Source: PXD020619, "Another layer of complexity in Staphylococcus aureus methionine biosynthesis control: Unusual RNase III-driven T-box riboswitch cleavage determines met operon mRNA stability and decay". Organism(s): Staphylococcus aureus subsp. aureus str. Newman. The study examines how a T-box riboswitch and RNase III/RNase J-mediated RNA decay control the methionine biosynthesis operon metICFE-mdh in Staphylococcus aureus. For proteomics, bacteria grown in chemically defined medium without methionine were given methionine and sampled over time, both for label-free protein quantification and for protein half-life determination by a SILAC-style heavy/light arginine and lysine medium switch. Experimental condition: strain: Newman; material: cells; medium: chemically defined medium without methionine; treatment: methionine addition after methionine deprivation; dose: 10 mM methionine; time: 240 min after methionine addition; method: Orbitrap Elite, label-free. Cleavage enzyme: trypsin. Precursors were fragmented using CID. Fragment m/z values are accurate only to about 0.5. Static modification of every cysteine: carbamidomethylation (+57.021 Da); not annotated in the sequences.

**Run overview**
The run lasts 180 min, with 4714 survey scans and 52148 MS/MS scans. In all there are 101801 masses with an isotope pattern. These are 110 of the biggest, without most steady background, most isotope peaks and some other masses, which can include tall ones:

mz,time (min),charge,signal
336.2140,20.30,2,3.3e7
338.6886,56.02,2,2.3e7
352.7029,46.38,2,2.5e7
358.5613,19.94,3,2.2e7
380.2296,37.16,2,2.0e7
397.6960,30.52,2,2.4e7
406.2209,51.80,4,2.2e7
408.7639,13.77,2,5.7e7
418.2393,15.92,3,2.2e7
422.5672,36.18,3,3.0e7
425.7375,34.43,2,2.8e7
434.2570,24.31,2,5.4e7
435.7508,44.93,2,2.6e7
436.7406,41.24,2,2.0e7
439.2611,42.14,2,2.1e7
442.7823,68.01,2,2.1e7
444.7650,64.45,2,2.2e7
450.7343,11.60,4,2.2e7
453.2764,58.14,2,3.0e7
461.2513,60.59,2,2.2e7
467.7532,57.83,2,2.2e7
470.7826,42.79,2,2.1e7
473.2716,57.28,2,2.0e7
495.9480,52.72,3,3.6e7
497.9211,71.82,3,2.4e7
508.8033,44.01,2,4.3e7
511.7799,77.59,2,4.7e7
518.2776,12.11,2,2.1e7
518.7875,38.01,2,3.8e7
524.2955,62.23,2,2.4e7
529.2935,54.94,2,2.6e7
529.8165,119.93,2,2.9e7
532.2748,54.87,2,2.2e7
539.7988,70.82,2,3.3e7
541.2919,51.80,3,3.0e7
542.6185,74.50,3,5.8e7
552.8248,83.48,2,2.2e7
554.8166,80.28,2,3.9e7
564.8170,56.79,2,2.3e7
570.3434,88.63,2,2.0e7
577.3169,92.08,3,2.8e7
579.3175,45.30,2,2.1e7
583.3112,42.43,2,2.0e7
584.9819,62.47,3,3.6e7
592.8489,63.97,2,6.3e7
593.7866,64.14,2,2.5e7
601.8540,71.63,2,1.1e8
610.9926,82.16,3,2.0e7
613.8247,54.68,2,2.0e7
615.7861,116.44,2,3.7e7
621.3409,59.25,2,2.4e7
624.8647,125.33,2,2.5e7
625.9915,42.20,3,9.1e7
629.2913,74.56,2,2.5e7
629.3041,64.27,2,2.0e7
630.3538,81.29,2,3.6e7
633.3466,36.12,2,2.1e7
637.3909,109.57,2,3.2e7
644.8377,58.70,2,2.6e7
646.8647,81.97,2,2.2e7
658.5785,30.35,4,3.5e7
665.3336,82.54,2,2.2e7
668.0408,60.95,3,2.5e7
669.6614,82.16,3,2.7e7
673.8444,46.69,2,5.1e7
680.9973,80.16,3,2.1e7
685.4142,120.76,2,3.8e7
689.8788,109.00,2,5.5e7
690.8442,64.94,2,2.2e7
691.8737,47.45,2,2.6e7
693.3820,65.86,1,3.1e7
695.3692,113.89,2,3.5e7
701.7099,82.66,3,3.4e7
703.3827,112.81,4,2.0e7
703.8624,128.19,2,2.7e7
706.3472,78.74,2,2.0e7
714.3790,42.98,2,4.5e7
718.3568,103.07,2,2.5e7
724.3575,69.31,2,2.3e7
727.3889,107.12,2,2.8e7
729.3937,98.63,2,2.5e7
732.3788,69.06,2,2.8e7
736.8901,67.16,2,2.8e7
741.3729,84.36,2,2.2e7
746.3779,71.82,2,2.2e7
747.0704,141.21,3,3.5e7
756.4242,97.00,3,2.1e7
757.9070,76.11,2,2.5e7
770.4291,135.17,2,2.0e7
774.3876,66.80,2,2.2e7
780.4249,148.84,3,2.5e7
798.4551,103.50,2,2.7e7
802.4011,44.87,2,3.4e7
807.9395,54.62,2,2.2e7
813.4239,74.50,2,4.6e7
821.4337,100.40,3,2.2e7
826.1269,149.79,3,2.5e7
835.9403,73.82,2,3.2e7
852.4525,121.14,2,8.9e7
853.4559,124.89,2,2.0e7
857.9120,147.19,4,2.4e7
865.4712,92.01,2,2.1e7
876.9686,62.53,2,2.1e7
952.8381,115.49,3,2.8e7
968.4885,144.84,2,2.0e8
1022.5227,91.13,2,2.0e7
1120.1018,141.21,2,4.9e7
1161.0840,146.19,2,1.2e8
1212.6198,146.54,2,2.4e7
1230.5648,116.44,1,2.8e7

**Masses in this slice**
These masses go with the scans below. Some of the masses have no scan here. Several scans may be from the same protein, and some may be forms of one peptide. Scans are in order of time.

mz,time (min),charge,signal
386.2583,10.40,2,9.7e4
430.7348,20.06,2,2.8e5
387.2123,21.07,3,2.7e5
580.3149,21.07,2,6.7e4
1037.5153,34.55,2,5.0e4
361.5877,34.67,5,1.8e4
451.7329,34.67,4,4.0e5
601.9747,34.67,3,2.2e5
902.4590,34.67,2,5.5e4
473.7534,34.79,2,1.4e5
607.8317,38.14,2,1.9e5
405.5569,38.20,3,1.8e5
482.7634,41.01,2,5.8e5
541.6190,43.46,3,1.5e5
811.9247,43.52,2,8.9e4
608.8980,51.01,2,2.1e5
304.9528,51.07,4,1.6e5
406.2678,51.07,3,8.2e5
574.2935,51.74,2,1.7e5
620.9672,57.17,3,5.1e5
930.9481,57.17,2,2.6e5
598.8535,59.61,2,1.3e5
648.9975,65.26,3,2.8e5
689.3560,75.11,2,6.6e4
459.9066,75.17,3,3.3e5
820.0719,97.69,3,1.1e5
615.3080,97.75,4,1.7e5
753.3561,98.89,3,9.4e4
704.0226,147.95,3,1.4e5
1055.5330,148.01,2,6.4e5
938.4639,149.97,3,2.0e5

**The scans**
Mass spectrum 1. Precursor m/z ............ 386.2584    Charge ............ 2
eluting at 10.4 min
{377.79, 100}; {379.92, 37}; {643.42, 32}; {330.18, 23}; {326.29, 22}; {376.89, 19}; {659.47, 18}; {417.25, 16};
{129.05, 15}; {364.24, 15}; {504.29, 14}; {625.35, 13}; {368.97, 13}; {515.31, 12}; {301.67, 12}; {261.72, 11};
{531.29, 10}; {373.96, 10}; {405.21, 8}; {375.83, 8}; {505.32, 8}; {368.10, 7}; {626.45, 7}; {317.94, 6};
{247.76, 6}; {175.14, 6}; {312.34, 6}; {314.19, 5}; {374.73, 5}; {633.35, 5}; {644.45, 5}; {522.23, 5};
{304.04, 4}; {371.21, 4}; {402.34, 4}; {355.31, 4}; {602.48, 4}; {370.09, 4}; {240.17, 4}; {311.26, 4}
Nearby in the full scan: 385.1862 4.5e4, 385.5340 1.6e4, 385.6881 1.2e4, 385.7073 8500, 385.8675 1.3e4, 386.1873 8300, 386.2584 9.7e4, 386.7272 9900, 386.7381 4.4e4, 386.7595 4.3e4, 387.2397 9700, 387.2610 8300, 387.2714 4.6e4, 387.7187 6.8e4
Labelled peaks: 129.05 is y1-H2O, 240.17 is b2-NH3, 314.19 is y3-NH3, 402.34 is y4, 515.31 is y5, 625.35 is b6, 643.42 is y6, 644.45 is y6 13C
Ranking:
1. KQIALAK (prob. 70%)
Source protein: TatD related DNase (NWMN_0454, A0A0H3KEI4), if the peptide is right

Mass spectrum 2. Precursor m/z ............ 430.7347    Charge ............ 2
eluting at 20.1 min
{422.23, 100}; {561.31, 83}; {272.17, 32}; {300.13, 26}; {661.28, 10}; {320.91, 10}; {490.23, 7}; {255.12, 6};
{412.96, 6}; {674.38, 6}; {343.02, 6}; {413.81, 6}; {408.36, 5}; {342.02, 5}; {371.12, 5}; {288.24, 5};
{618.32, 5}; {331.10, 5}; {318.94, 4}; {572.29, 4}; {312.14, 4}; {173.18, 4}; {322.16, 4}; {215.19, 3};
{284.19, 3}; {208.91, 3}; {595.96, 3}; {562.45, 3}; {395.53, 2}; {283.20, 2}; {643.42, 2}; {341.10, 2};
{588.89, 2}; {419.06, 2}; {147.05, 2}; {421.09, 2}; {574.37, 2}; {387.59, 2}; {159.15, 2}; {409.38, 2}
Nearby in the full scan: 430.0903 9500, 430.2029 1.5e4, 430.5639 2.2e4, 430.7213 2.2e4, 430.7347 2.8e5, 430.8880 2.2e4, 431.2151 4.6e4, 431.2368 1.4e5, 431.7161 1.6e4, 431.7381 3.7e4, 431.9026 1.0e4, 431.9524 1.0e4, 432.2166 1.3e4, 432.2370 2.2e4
Labelled peaks: 147.05 is y1, 272.17 is a2, 300.13 is b2, 371.12 is b3, 490.23 is y5, 561.31 is y6, 562.45 is y6 13C, 643.42 is b6, 674.38 is y7
Ranking:
1. WLASQGAK (prob. 98%)
Source protein: DNA ligase (ligA, A6QID2)

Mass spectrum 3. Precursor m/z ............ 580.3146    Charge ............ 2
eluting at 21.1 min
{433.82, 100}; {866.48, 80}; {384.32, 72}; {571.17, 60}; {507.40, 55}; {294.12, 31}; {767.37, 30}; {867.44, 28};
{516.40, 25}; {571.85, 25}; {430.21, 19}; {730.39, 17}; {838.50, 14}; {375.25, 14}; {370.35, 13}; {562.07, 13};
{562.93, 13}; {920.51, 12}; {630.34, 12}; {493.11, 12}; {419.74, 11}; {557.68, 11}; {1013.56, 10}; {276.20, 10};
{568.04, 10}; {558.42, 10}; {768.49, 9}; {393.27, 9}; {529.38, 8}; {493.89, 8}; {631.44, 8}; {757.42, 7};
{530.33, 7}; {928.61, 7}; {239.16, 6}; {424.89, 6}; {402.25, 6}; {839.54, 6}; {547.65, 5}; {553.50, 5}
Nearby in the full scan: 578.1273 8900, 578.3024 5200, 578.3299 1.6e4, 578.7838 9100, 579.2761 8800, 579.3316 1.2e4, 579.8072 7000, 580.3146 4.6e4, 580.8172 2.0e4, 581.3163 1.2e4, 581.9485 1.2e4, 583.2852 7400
Labelled peaks: 276.20 is y2-H2O, 294.12 is y2, 375.25 is y3-H2O, 384.32 is b7(2+), 393.27 is y3, 402.25 is a4, 430.21 is b4, 433.82 is b8(2+), 507.40 is b9(2+), 529.38 is b5, 530.33 is y4, 571.17 is parent-H2O(2+), 630.34 is b6, 730.39 is y6, 767.37 is b7, 768.49 is b7 13C, 866.48 is b8, 867.44 is b8 13C, 928.61 is y8-H2O, 1013.56 is b9
Ranking:
1. GRTDVTHVFK (prob. 99%)
Source protein: Uncharacterized protein (NWMN_0011, A0A0H3KD65)

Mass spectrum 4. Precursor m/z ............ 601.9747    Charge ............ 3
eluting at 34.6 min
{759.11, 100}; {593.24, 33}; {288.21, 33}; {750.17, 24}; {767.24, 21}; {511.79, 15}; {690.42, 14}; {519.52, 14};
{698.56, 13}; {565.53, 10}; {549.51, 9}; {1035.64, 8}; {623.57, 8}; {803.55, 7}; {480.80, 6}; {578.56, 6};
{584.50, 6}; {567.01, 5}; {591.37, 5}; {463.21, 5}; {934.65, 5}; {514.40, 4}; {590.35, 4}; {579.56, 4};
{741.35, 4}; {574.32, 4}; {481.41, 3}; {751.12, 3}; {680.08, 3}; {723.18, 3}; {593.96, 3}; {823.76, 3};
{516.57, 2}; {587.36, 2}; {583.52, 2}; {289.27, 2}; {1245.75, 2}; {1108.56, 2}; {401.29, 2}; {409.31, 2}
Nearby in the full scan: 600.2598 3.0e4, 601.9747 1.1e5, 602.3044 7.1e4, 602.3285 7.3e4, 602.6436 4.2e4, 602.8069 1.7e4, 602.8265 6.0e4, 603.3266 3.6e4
Labelled peaks: 288.21 is y2, 409.31 is b4, 511.79 is y12(3+), 519.52 is y8(2+), 549.51 is y13(3+), 565.53 is b10(2+), 623.57 is b11(2+), 698.56 is y11(2+), 759.11 is b13(2+), 767.24 is b7 or y12(2+), 823.76 is y13(2+), 1245.75 is b11
Ranking:
1. ASLHNEDLIHDRDIR (prob. 99%)
Source protein: DNA ligase (ligA, A6QID2)

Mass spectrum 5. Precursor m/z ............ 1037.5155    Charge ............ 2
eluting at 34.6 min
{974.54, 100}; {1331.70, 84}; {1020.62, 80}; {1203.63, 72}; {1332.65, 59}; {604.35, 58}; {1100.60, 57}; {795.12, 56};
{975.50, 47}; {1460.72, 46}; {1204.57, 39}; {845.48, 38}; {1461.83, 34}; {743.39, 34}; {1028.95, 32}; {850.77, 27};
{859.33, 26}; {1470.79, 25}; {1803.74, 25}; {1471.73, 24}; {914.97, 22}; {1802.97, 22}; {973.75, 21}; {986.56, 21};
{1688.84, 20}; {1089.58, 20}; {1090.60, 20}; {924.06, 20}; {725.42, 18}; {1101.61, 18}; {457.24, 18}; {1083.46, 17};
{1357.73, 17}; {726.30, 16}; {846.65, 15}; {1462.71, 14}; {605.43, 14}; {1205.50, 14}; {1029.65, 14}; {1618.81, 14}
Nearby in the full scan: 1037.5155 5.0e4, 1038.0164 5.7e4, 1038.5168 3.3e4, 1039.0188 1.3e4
Labelled peaks: 457.24 is y4, 604.35 is y5, 605.43 is y5 13C, 725.42 is b6-H2O, 743.39 is b6, 795.12 is y13(2+), 845.48 is y7, 846.65 is y7 13C, 859.33 is y14(2+), 914.97 is y15-H2O(2+), 924.06 is y15(2+), 974.54 is y8, 975.50 is y8 13C, 1028.95 is parent-H2O(2+), 1083.46 is b9-NH3, 1089.58 is y9, 1100.60 is b9, 1101.61 is b9 13C, 1203.63 is y10, 1204.57 is y10 13C, 1331.70 is y11, 1332.65 is y11 13C, 1357.73 is b11, 1460.72 is y12, 1461.83 is y12 13C, 1470.79 is b12, 1471.73 is b12 13C, 1688.84 is b14, 1802.97 is b15
Ranking:
1. LNEEKEKNDEQLFANPR (prob. 99%)
Source protein: DNA ligase (ligA, A6QID2)

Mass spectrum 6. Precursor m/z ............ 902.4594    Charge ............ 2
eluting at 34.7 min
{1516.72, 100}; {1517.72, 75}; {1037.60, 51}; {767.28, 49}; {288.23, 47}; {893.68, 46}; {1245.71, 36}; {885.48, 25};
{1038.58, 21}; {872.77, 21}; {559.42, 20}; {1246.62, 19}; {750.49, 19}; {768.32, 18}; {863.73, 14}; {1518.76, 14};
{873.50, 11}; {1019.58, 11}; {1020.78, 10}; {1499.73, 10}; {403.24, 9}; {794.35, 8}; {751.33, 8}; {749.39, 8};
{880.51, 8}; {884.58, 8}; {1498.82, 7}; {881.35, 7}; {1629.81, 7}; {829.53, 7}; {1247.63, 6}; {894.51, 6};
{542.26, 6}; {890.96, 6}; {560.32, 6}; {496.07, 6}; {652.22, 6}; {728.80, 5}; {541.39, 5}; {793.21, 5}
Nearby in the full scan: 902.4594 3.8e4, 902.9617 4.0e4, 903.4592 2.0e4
Labelled peaks: 288.23 is y2, 403.24 is y3, 541.39 is y4-H2O, 542.26 is y4-NH3, 559.42 is y4, 560.32 is y4 13C, 652.22 is b6, 749.39 is b7-H2O, 767.28 is b7, 768.32 is b7 13C, 794.35 is y6-NH3, 880.51 is b8, 893.68 is parent-H2O(2+), 1019.58 is y8-H2O, 1037.60 is y8, 1038.58 is y8 13C, 1245.71 is b11, 1246.62 is b11 13C, 1498.82 is b13-H2O, 1499.73 is b13-NH3, 1516.72 is b13, 1517.72 is b13 13C, 1629.81 is b14
Ranking:
1. ASLHNEDLIHDRDIR (prob. 99%)
Source protein: DNA ligase (ligA, A6QID2)

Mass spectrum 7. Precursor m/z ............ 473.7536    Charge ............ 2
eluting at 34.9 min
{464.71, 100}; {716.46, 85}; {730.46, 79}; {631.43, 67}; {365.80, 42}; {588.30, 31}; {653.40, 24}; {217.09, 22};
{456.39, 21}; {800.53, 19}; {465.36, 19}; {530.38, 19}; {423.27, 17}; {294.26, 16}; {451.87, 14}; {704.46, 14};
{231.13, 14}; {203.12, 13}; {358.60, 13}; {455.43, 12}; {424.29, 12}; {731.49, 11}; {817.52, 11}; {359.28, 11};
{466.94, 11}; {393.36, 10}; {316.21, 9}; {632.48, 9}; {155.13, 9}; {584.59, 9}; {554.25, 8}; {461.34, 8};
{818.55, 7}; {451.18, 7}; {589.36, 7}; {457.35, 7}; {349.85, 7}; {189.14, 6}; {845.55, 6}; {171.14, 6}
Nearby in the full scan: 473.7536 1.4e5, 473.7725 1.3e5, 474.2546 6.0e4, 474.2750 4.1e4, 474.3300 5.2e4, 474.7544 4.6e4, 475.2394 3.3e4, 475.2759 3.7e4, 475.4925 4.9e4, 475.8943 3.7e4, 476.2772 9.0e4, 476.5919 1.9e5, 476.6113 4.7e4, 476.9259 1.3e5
Compared with scan 3, this peptide measures about 213.12 Da lighter. Shared peaks include that scan's y2, y3, y4 and y6. Moved by the same mass: that scan's b4 to 217.09 (b2 here), b5 to 316.21 (b3 here), b7 to 554.25 (b5 here), b8 to 653.40 (b6 here), b9 to 800.53 (b7 here).
Labelled peaks: 189.14 is a2, 217.09 is b2, 294.26 is y2, 316.21 is b3, 365.80 is y6(2+), 393.36 is y3, 423.27 is y7(2+), 464.71 is parent-H2O(2+), 530.38 is y4, 554.25 is b5, 631.43 is y5, 632.48 is y5 13C, 653.40 is b6, 730.46 is y6, 731.49 is y6 13C, 800.53 is b7, 845.55 is y7
Ranking:
1. TDVTHVFK (prob. 99%)
Source protein: Uncharacterized protein (NWMN_0011, A0A0H3KD65)

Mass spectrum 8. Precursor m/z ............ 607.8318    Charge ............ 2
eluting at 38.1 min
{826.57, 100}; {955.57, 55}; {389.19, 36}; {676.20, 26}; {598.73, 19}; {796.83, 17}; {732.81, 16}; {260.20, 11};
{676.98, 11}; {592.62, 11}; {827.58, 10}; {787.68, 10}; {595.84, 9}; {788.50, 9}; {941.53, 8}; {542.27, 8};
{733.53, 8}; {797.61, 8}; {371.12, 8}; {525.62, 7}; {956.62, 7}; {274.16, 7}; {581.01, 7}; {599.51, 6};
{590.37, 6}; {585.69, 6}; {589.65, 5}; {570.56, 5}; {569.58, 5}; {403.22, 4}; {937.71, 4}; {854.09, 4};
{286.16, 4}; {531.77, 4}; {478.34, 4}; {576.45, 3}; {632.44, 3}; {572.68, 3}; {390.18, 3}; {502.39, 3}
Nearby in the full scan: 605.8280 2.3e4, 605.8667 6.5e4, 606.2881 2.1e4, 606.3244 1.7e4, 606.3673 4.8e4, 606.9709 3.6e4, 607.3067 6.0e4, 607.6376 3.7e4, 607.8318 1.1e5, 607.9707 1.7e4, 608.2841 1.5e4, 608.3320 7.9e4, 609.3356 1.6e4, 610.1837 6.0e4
Labelled peaks: 260.20 is b2, 274.16 is y2, 371.12 is b3-H2O, 389.19 is b3, 390.18 is b3 13C, 403.22 is y3, 478.34 is y8(2+), 502.39 is y4, 542.27 is y9(2+), 598.73 is parent-H2O(2+), 826.57 is y7, 827.58 is y7 13C, 937.71 is y8-H2O, 941.53 is b8, 955.57 is y8, 956.62 is y8 13C
Ranking:
1. MKEPLNVEVR (prob. 99%)
Source protein: DNA ligase (ligA, A6QID2)

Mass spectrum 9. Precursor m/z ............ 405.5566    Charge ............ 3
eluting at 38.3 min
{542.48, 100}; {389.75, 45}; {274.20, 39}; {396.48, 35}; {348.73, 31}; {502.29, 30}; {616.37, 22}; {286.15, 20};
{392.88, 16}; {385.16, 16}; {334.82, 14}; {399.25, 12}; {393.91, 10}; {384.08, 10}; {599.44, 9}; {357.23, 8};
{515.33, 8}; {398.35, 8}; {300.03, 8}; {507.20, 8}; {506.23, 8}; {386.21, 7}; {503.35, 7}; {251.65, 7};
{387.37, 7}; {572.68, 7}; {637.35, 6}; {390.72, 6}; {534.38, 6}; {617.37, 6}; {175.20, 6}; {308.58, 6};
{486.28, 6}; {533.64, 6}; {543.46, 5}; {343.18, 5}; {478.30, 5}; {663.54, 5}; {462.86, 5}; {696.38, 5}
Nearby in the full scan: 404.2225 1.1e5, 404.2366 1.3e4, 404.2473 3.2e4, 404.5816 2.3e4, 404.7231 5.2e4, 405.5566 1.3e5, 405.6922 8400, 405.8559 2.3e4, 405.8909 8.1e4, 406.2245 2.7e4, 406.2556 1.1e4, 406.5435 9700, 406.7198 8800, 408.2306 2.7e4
The same neutral mass as scan 8, in a different charge state and at about the same time. Shared peaks include that scan's y2, y4, y8(2+) and y9(2+).
Labelled peaks: 175.20 is y1, 274.20 is y2, 357.23 is b6(2+), 385.16 is y3-H2O, 478.30 is y8(2+), 486.28 is b4, 502.29 is y4, 503.35 is y4 13C, 542.48 is y9(2+), 599.44 is b5, 616.37 is y5, 617.37 is y5 13C
Ranking:
1. MKEPLNVEVR (prob. 99%)
Source protein: DNA ligase (ligA, A6QID2)

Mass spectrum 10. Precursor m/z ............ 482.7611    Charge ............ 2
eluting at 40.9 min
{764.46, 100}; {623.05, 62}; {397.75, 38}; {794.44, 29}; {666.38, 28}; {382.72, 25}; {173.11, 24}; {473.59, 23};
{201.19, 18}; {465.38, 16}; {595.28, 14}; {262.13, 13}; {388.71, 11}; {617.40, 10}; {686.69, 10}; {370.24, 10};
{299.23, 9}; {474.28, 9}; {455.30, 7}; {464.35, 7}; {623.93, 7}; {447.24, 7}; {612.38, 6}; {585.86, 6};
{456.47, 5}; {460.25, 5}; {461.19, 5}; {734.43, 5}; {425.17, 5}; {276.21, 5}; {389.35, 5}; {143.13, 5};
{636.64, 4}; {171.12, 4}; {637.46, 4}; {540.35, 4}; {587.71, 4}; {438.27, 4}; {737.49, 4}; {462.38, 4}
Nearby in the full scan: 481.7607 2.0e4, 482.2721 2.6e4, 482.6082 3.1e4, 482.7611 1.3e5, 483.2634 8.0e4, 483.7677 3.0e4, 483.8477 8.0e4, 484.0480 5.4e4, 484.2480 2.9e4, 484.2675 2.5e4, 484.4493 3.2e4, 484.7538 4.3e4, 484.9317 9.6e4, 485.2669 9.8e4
Labelled peaks: 143.13 is a2, 171.12 is b2, 262.13 is y2, 299.23 is b3, 370.24 is b4, 388.71 is y7-H2O(2+), 397.75 is y7(2+), 425.17 is y3, 455.30 is a5, 464.35 is y4-H2O, 465.38 is b5-H2O, 473.59 is parent-H2O(2+), 540.35 is b6, 595.28 is y5, 666.38 is y6, 794.44 is y7
Ranking:
1. GIQALGYDK (prob. 70%)
Source protein: Uncharacterized protein (NWMN_0011, A0A0H3KD65), if the peptide is right

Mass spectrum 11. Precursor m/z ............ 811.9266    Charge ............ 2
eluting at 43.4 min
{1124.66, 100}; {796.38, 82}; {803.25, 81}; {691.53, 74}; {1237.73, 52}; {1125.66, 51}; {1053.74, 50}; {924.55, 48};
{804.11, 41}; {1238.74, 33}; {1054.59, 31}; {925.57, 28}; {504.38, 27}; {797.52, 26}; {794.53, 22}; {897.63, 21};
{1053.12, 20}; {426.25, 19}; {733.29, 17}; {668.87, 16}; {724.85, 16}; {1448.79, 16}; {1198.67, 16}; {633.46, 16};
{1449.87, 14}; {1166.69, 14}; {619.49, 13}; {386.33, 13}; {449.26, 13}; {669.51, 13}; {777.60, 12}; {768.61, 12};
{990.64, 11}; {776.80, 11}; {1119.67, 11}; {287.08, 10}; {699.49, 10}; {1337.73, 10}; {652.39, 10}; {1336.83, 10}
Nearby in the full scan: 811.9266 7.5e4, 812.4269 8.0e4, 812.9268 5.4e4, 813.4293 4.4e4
Labelled peaks: 287.08 is b3, 386.33 is b4, 504.38 is y4, 619.49 is y10(2+), 633.46 is y5, 668.87 is y11(2+), 699.49 is b7, 733.29 is y12(2+), 776.80 is y13(2+), 796.38 is y6, 797.52 is y6 13C, 803.25 is parent-H2O(2+), 924.55 is y7, 925.57 is y7 13C, 990.64 is b9, 1053.74 is y8, 1054.59 is y8 13C, 1119.67 is b10, 1124.66 is y9, 1125.66 is y9 13C, 1237.73 is y10, 1238.74 is y10 13C, 1336.83 is y11, 1337.73 is y11 13C, 1448.79 is b13, 1449.87 is b13 13C
Ranking:
1. ASQVLAEKYETIDR (prob. 99%)
Source protein: DNA ligase (ligA, A6QID2)

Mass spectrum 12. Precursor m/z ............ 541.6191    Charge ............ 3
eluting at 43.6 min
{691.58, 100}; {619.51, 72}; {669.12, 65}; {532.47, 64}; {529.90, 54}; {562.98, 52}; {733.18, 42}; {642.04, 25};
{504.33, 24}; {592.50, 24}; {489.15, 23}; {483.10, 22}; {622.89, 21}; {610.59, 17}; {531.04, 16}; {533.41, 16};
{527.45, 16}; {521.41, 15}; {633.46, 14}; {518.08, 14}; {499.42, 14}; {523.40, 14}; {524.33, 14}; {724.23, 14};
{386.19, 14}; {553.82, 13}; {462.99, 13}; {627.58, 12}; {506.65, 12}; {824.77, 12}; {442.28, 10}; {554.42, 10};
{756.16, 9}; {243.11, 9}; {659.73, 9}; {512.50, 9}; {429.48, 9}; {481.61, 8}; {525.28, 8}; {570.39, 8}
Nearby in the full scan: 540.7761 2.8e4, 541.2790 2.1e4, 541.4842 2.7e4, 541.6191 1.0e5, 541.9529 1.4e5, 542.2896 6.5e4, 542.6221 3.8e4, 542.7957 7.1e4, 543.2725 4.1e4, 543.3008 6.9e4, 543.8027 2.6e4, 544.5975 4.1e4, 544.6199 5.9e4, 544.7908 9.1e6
The same neutral mass as scan 11, in a different charge state and at about the same time. Recurring here: that scan's b4, y4, y5, y10(2+), y11(2+) and y12(2+).
Labelled peaks: 386.19 is b4, 462.99 is y7(2+), 499.42 is b5, 504.33 is y4, 527.45 is y8(2+), 562.98 is y9(2+), 570.39 is b6, 619.51 is y10(2+), 633.46 is y5, 669.12 is y11(2+), 733.18 is y12(2+)
Ranking:
1. ASQVLAEKYETIDR (prob. 99%)
Source protein: DNA ligase (ligA, A6QID2)

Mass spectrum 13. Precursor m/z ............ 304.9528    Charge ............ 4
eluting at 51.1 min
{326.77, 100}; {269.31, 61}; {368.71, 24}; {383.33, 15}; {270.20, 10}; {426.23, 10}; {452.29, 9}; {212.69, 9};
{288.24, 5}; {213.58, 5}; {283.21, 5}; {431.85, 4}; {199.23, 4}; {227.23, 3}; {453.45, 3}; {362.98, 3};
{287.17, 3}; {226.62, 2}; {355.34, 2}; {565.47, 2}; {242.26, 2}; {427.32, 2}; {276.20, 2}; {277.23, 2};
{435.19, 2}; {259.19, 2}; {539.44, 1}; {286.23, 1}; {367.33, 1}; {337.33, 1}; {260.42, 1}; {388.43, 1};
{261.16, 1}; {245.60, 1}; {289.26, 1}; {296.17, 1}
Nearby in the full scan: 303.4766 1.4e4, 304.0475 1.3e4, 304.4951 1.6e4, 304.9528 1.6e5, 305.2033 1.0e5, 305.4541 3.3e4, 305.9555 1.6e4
Labelled peaks: 283.21 is b5(2+), 326.77 is y5(2+), 355.34 is b3, 368.71 is y9(3+), 383.33 is y6(2+), 426.23 is y3, 427.32 is y3 13C, 431.85 is y7(2+), 452.29 is b4, 453.45 is b4 13C, 565.47 is b5
Ranking:
1. LKLPIIIHNR (prob. 99%)
Source protein: TatD related DNase (NWMN_0454, A0A0H3KEI4)

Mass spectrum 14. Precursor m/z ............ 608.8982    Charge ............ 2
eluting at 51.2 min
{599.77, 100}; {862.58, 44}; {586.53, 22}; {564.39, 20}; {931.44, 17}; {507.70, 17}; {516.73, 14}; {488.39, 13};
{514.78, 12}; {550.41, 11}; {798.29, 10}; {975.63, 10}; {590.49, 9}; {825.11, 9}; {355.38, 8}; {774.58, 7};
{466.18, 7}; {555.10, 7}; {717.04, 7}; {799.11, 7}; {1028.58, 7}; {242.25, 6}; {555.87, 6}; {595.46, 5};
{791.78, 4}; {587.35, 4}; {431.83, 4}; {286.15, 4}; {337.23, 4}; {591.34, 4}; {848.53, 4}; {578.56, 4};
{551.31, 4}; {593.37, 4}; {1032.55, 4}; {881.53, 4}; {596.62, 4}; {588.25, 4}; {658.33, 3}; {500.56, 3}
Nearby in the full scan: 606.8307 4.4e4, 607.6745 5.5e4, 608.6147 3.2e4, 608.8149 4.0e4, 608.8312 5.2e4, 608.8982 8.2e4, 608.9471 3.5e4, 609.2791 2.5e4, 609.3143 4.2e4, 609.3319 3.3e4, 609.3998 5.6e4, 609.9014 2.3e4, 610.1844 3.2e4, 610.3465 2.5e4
Labelled peaks: 242.25 is b2, 337.23 is b3-H2O, 355.38 is b3, 431.83 is y7(2+), 488.39 is y8(2+), 599.77 is parent-H2O(2+), 774.58 is b7-NH3, 791.78 is b7, 862.58 is y7, 975.63 is y8
Ranking:
1. LKLPIIIHNR (prob. 90%)
Source protein: TatD related DNase (NWMN_0454, A0A0H3KEI4)

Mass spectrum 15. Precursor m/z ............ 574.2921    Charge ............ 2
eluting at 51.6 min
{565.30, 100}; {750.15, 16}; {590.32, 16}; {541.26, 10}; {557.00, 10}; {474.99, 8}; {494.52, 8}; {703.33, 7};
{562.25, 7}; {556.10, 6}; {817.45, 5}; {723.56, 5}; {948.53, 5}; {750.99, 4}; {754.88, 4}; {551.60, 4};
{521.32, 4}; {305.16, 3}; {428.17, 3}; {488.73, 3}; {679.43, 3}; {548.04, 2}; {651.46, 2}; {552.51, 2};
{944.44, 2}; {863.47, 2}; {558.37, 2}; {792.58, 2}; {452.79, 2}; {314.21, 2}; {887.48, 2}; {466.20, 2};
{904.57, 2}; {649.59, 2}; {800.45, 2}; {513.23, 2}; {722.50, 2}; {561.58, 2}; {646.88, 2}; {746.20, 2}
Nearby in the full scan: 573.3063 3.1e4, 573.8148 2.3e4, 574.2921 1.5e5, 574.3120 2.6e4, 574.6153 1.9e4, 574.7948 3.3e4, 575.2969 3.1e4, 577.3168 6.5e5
Labelled peaks: 305.16 is y3, 428.17 is b4-NH3, 474.99 is y9(2+), 541.26 is b5-NH3, 565.30 is parent-H2O(2+), 590.32 is y6, 703.33 is y7, 817.45 is y8, 948.53 is y9
Ranking:
1. QAMNIDGLGTK (prob. 99%)
Source protein: DNA ligase (ligA, A6QID2)

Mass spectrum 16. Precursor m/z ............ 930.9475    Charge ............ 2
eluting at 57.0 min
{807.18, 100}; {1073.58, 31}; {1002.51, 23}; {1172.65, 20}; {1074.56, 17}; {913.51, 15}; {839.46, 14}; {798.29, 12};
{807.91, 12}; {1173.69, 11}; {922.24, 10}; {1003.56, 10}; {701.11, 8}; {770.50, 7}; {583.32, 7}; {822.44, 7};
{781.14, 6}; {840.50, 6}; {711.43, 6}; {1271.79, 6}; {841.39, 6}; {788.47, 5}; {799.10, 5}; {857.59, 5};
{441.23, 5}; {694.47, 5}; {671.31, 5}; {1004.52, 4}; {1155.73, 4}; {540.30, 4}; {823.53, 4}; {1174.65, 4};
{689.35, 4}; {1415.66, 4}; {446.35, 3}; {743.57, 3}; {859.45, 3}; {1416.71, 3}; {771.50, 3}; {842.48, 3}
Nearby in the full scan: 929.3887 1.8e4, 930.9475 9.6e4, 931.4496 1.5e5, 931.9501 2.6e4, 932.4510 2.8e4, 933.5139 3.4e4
Labelled peaks: 446.35 is y4, 583.32 is y5, 671.31 is b6-H2O, 689.35 is b6, 694.47 is y6-NH3, 701.11 is y12(2+), 711.43 is y6, 770.50 is b7-H2O, 771.50 is b7-H2O 13C, 788.47 is b7, 807.18 is y14(2+), 822.44 is y7-NH3, 823.53 is y7-NH3 13C, 839.46 is y7, 840.50 is y7 13C, 857.59 is y15(2+), 859.45 is b8, 922.24 is parent-H2O(2+), 1002.51 is y8, 1003.56 is y8 13C, 1073.58 is y9, 1074.56 is y9 13C, 1155.73 is y10-NH3, 1172.65 is y10, 1173.69 is y10 13C, 1271.79 is y11, 1415.66 is b12, 1416.71 is b12 13C
Ranking:
1. FTPDEVVAYQQHQGNK (prob. 99%)
Source protein: Uncharacterized protein (NWMN_0011, A0A0H3KD65)

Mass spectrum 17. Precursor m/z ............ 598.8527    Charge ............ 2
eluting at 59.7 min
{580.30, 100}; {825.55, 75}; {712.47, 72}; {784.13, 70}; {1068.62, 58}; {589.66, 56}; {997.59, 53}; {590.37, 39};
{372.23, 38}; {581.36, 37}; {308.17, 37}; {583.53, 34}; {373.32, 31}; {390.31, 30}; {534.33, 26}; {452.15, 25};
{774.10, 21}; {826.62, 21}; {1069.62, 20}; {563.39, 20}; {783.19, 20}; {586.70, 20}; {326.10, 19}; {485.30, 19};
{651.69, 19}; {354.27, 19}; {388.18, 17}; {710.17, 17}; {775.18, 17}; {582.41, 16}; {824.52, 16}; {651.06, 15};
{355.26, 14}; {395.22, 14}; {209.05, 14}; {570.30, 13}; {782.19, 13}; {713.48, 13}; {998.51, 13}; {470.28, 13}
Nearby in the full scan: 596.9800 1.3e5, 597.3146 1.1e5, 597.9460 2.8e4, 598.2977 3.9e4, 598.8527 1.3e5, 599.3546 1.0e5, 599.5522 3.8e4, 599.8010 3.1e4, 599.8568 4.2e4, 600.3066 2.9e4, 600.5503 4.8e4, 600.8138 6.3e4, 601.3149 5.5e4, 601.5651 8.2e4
Labelled peaks: 354.27 is b4-H2O, 372.23 is b4, 373.32 is y3, 485.30 is b5, 580.30 is b6-H2O, 581.36 is b6-H2O 13C, 589.66 is parent-H2O(2+), 712.47 is y6, 713.48 is y6 13C, 824.52 is b8, 825.55 is y7, 826.62 is y7 13C, 997.59 is y9, 998.51 is y9 13C, 1068.62 is y10, 1069.62 is y10 13C
Ranking:
1. KAGDIIPEVVR (prob. 99%)
Source protein: DNA ligase (ligA, A6QID2)

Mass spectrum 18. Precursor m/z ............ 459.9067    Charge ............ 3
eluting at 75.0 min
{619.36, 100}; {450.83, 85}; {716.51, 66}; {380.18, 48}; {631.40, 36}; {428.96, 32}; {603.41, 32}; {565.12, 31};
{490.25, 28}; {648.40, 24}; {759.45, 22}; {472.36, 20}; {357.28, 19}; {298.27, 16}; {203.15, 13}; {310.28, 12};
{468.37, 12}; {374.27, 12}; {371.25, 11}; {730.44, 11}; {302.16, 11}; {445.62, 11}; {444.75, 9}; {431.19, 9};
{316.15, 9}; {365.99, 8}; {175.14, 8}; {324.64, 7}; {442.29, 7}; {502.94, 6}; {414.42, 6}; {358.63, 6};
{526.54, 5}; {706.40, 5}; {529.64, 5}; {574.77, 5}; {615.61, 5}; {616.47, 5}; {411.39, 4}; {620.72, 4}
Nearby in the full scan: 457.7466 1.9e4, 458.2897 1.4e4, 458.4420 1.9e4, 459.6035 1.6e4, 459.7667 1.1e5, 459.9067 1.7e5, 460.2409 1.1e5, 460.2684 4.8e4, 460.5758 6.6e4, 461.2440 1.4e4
Labelled peaks: 310.28 is y5(2+), 316.15 is b5(2+), 357.28 is b3-H2O, 371.25 is b6-H2O(2+), 380.18 is b6(2+), 444.75 is b7-H2O(2+), 472.36 is y4, 616.47 is b10(2+), 619.36 is y5, 730.44 is y6-H2O, 759.45 is b6
Ranking:
1. RSMRVEFNPNK (prob. 99%)
Source protein: Replication initiation protein (NWMN_0090, A0A0H3K5L9)

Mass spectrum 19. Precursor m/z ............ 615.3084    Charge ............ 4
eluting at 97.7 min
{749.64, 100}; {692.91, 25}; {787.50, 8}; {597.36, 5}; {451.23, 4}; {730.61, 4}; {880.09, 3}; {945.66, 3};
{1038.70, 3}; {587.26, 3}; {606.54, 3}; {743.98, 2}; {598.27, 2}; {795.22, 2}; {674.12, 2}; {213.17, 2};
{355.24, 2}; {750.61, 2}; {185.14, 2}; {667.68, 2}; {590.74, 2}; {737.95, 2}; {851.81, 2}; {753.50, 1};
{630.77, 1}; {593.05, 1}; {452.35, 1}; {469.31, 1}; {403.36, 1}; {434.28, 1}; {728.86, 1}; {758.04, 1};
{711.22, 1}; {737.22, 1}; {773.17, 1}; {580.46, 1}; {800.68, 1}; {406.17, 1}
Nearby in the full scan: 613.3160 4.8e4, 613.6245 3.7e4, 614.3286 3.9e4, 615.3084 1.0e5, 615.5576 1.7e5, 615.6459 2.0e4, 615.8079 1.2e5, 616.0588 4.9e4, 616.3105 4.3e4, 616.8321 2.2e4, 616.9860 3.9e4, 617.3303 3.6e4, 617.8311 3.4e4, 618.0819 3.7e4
Labelled peaks: 213.17 is b2, 355.24 is a4, 692.91 is y18(3+), 730.61 is y19(3+), 749.64 is y20(3+), 795.22 is y13(2+), 880.09 is y15(2+), 945.66 is y16(2+), 1038.70 is y18(2+)
Ranking:
1. VIGIGEMGLDYHWDKSPADVQK (prob. 99%)
Source protein: TatD related DNase (NWMN_0454, A0A0H3KEI4)

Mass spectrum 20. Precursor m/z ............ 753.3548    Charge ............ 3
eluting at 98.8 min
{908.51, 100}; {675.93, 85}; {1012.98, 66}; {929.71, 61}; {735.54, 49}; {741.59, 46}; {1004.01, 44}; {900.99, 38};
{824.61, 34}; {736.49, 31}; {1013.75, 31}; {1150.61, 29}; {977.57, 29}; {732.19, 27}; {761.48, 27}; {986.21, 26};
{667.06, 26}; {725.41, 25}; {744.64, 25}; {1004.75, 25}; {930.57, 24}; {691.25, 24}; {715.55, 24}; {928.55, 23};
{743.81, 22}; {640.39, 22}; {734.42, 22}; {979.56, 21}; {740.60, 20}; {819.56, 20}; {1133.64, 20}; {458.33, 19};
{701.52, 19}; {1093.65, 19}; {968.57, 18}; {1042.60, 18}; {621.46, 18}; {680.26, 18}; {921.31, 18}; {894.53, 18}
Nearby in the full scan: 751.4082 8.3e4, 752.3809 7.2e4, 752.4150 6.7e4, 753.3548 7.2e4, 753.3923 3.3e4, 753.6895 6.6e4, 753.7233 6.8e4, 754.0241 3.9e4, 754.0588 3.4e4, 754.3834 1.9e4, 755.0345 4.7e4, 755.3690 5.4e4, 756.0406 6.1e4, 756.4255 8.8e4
Labelled peaks: 640.39 is b12(2+), 667.06 is b13-H2O(2+) or y12-H2O(2+), 675.93 is y12(2+) or b13(2+), 740.60 is b14-H2O(2+), 761.48 is y6, 908.51 is y7 or b8, 928.55 is b17(2+), 979.56 is y8, 986.21 is b18(2+), 1042.60 is b19(2+), 1093.65 is y9, 1150.61 is y10
Ranking:
1. VNHDTPMLSLGNAFNEDDLR (prob. 99%)
Source protein: DNA ligase (ligA, A6QID2)

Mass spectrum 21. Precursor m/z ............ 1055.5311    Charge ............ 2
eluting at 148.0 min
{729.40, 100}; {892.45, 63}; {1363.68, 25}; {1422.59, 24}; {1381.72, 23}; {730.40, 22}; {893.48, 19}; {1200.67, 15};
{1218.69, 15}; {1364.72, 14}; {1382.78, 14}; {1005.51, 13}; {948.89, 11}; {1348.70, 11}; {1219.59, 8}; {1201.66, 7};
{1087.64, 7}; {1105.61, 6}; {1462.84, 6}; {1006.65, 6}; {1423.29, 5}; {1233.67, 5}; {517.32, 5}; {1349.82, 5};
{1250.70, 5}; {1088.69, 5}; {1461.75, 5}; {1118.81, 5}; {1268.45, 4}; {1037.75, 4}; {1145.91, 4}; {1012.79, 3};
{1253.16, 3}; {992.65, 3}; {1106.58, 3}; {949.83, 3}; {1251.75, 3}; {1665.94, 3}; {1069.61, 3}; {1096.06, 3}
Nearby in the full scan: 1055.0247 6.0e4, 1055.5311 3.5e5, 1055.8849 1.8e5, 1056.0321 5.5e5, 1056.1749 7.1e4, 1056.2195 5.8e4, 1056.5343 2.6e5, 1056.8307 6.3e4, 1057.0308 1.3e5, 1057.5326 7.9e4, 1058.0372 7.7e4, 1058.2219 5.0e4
Labelled peaks: 517.32 is y4, 729.40 is y6, 730.40 is y6 13C, 892.45 is y7, 893.48 is y7 13C, 992.65 is b9, 1005.51 is y8, 1006.65 is y8 13C, 1087.64 is b10-H2O, 1088.69 is b10-H2O 13C, 1105.61 is b10, 1106.58 is b10 13C, 1200.67 is b11-H2O, 1201.66 is b11-H2O 13C, 1218.69 is b11, 1219.59 is b11 13C, 1233.67 is y10, 1348.70 is y11, 1349.82 is y11 13C, 1363.68 is b12-H2O, 1364.72 is b12-H2O 13C, 1381.72 is b12, 1382.78 is b12 13C, 1461.75 is y12, 1665.94 is y14
Ranking:
1. VLTMGFIDDLLYPDDQVR (prob. 99%)
Source protein: Uncharacterized protein (NWMN_0011, A0A0H3KD65)

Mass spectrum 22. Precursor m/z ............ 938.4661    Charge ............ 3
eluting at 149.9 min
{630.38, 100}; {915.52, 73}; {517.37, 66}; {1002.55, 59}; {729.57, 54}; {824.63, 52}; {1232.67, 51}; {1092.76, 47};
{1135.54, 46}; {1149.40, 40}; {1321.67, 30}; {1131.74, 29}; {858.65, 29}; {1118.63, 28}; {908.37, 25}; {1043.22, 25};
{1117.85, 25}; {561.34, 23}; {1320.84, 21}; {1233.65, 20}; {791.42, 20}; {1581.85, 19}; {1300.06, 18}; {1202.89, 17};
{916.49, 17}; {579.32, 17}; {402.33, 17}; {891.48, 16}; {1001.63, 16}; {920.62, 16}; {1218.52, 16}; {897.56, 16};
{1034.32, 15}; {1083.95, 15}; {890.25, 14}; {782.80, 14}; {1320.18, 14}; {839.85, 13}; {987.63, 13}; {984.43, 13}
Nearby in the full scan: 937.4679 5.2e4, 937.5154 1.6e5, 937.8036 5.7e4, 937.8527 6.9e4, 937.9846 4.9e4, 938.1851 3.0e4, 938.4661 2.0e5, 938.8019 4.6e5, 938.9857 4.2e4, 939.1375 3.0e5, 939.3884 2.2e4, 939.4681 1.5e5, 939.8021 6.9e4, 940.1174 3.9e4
Labelled peaks: 402.33 is y3, 517.37 is y4, 561.34 is b5-H2O, 579.32 is b5, 630.38 is y5, 729.57 is y6, 791.42 is b14(2+), 839.85 is y15(2+), 858.65 is y7, 891.48 is b8-NH3, 897.56 is y8-H2O or b16-H2O(2+), 908.37 is b8, 915.52 is y8, 916.49 is y8 13C, 1002.55 is y9, 1034.32 is b19-H2O(2+), 1043.22 is b19(2+), 1092.76 is b20(2+), 1131.74 is y10, 1135.54 is b10, 1149.40 is b21(2+), 1218.52 is y22(2+), 1232.67 is y11, 1233.65 is y11 13C, 1300.06 is y23(2+), 1320.18 is b24(2+), 1321.67 is b12, 1581.85 is b14
Ranking:
1. TNYTVDTLNLGEFITESGEVIDNLR (prob. 99%)
Source protein: Uncharacterized protein (NWMN_0011, A0A0H3KD65)

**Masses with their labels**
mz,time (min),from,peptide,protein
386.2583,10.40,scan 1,KQIALAK (uncertain),"TatD related DNase (A0A0H3KEI4), if the peptide is right"
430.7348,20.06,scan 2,WLASQGAK,ligA
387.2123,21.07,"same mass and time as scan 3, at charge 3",GRTDVTHVFK,Uncharacterized protein (A0A0H3KD65)
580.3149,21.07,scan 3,GRTDVTHVFK,Uncharacterized protein (A0A0H3KD65)
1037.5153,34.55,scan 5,LNEEKEKNDEQLFANPR,ligA
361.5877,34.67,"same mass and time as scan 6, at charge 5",ASLHNEDLIHDRDIR,ligA
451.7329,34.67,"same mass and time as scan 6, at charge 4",ASLHNEDLIHDRDIR,ligA
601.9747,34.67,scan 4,ASLHNEDLIHDRDIR,ligA
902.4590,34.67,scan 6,ASLHNEDLIHDRDIR,ligA
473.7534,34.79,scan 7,TDVTHVFK,Uncharacterized protein (A0A0H3KD65)
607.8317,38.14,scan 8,MKEPLNVEVR,ligA
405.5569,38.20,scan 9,MKEPLNVEVR,ligA
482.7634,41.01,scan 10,GIQALGYDK (uncertain),"Uncharacterized protein (A0A0H3KD65), if the peptide is right"
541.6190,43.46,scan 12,ASQVLAEKYETIDR,ligA
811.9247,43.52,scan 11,ASQVLAEKYETIDR,ligA
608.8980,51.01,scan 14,LKLPIIIHNR,TatD related DNase (A0A0H3KEI4)
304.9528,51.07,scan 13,LKLPIIIHNR,TatD related DNase (A0A0H3KEI4)
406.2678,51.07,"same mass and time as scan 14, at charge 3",LKLPIIIHNR,TatD related DNase (A0A0H3KEI4)
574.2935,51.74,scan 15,QAMNIDGLGTK,ligA
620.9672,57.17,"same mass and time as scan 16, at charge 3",FTPDEVVAYQQHQGNK,Uncharacterized protein (A0A0H3KD65)
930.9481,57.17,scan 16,FTPDEVVAYQQHQGNK,Uncharacterized protein (A0A0H3KD65)
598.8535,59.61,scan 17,KAGDIIPEVVR,ligA
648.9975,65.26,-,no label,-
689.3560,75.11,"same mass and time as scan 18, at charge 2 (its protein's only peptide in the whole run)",RSMRVEFNPNK,Replication initiation protein (A0A0H3K5L9) (rests on one peptide)
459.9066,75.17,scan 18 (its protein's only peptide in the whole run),RSMRVEFNPNK,Replication initiation protein (A0A0H3K5L9) (rests on one peptide)
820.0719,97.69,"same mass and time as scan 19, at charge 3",VIGIGEMGLDYHWDKSPADVQK,TatD related DNase (A0A0H3KEI4)
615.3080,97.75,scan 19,VIGIGEMGLDYHWDKSPADVQK,TatD related DNase (A0A0H3KEI4)
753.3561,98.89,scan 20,VNHDTPMLSLGNAFNEDDLR,ligA
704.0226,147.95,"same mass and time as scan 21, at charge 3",VLTMGFIDDLLYPDDQVR,Uncharacterized protein (A0A0H3KD65)
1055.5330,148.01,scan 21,VLTMGFIDDLLYPDDQVR,Uncharacterized protein (A0A0H3KD65)
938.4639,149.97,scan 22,TNYTVDTLNLGEFITESGEVIDNLR,Uncharacterized protein (A0A0H3KD65)

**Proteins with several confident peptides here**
- Scans 2, 4, 5, 6, 8, 9, 11, 12, 15, 17 and 20: 8 peptides of DNA ligase (ligA, A6QID2). These scans cover residues 73-92, 156-165, 178-194, 349-363, 372-382, 439-449, 516-529 and 613-620 of its 667 residues.
- Scans 3, 7, 16, 21 and 22: 5 peptides of Uncharacterized protein (NWMN_0011, A0A0H3KD65). These scans cover residues 2-26, 204-219, 244-253 and 259-276 of its 322 residues. Scan 10 may belong here too.
- Scans 13, 14 and 19: 2 peptides of TatD related DNase (NWMN_0454, A0A0H3KEI4). These scans cover residues 87-108 and 121-130 of its 257 residues. Scan 1 may belong here too.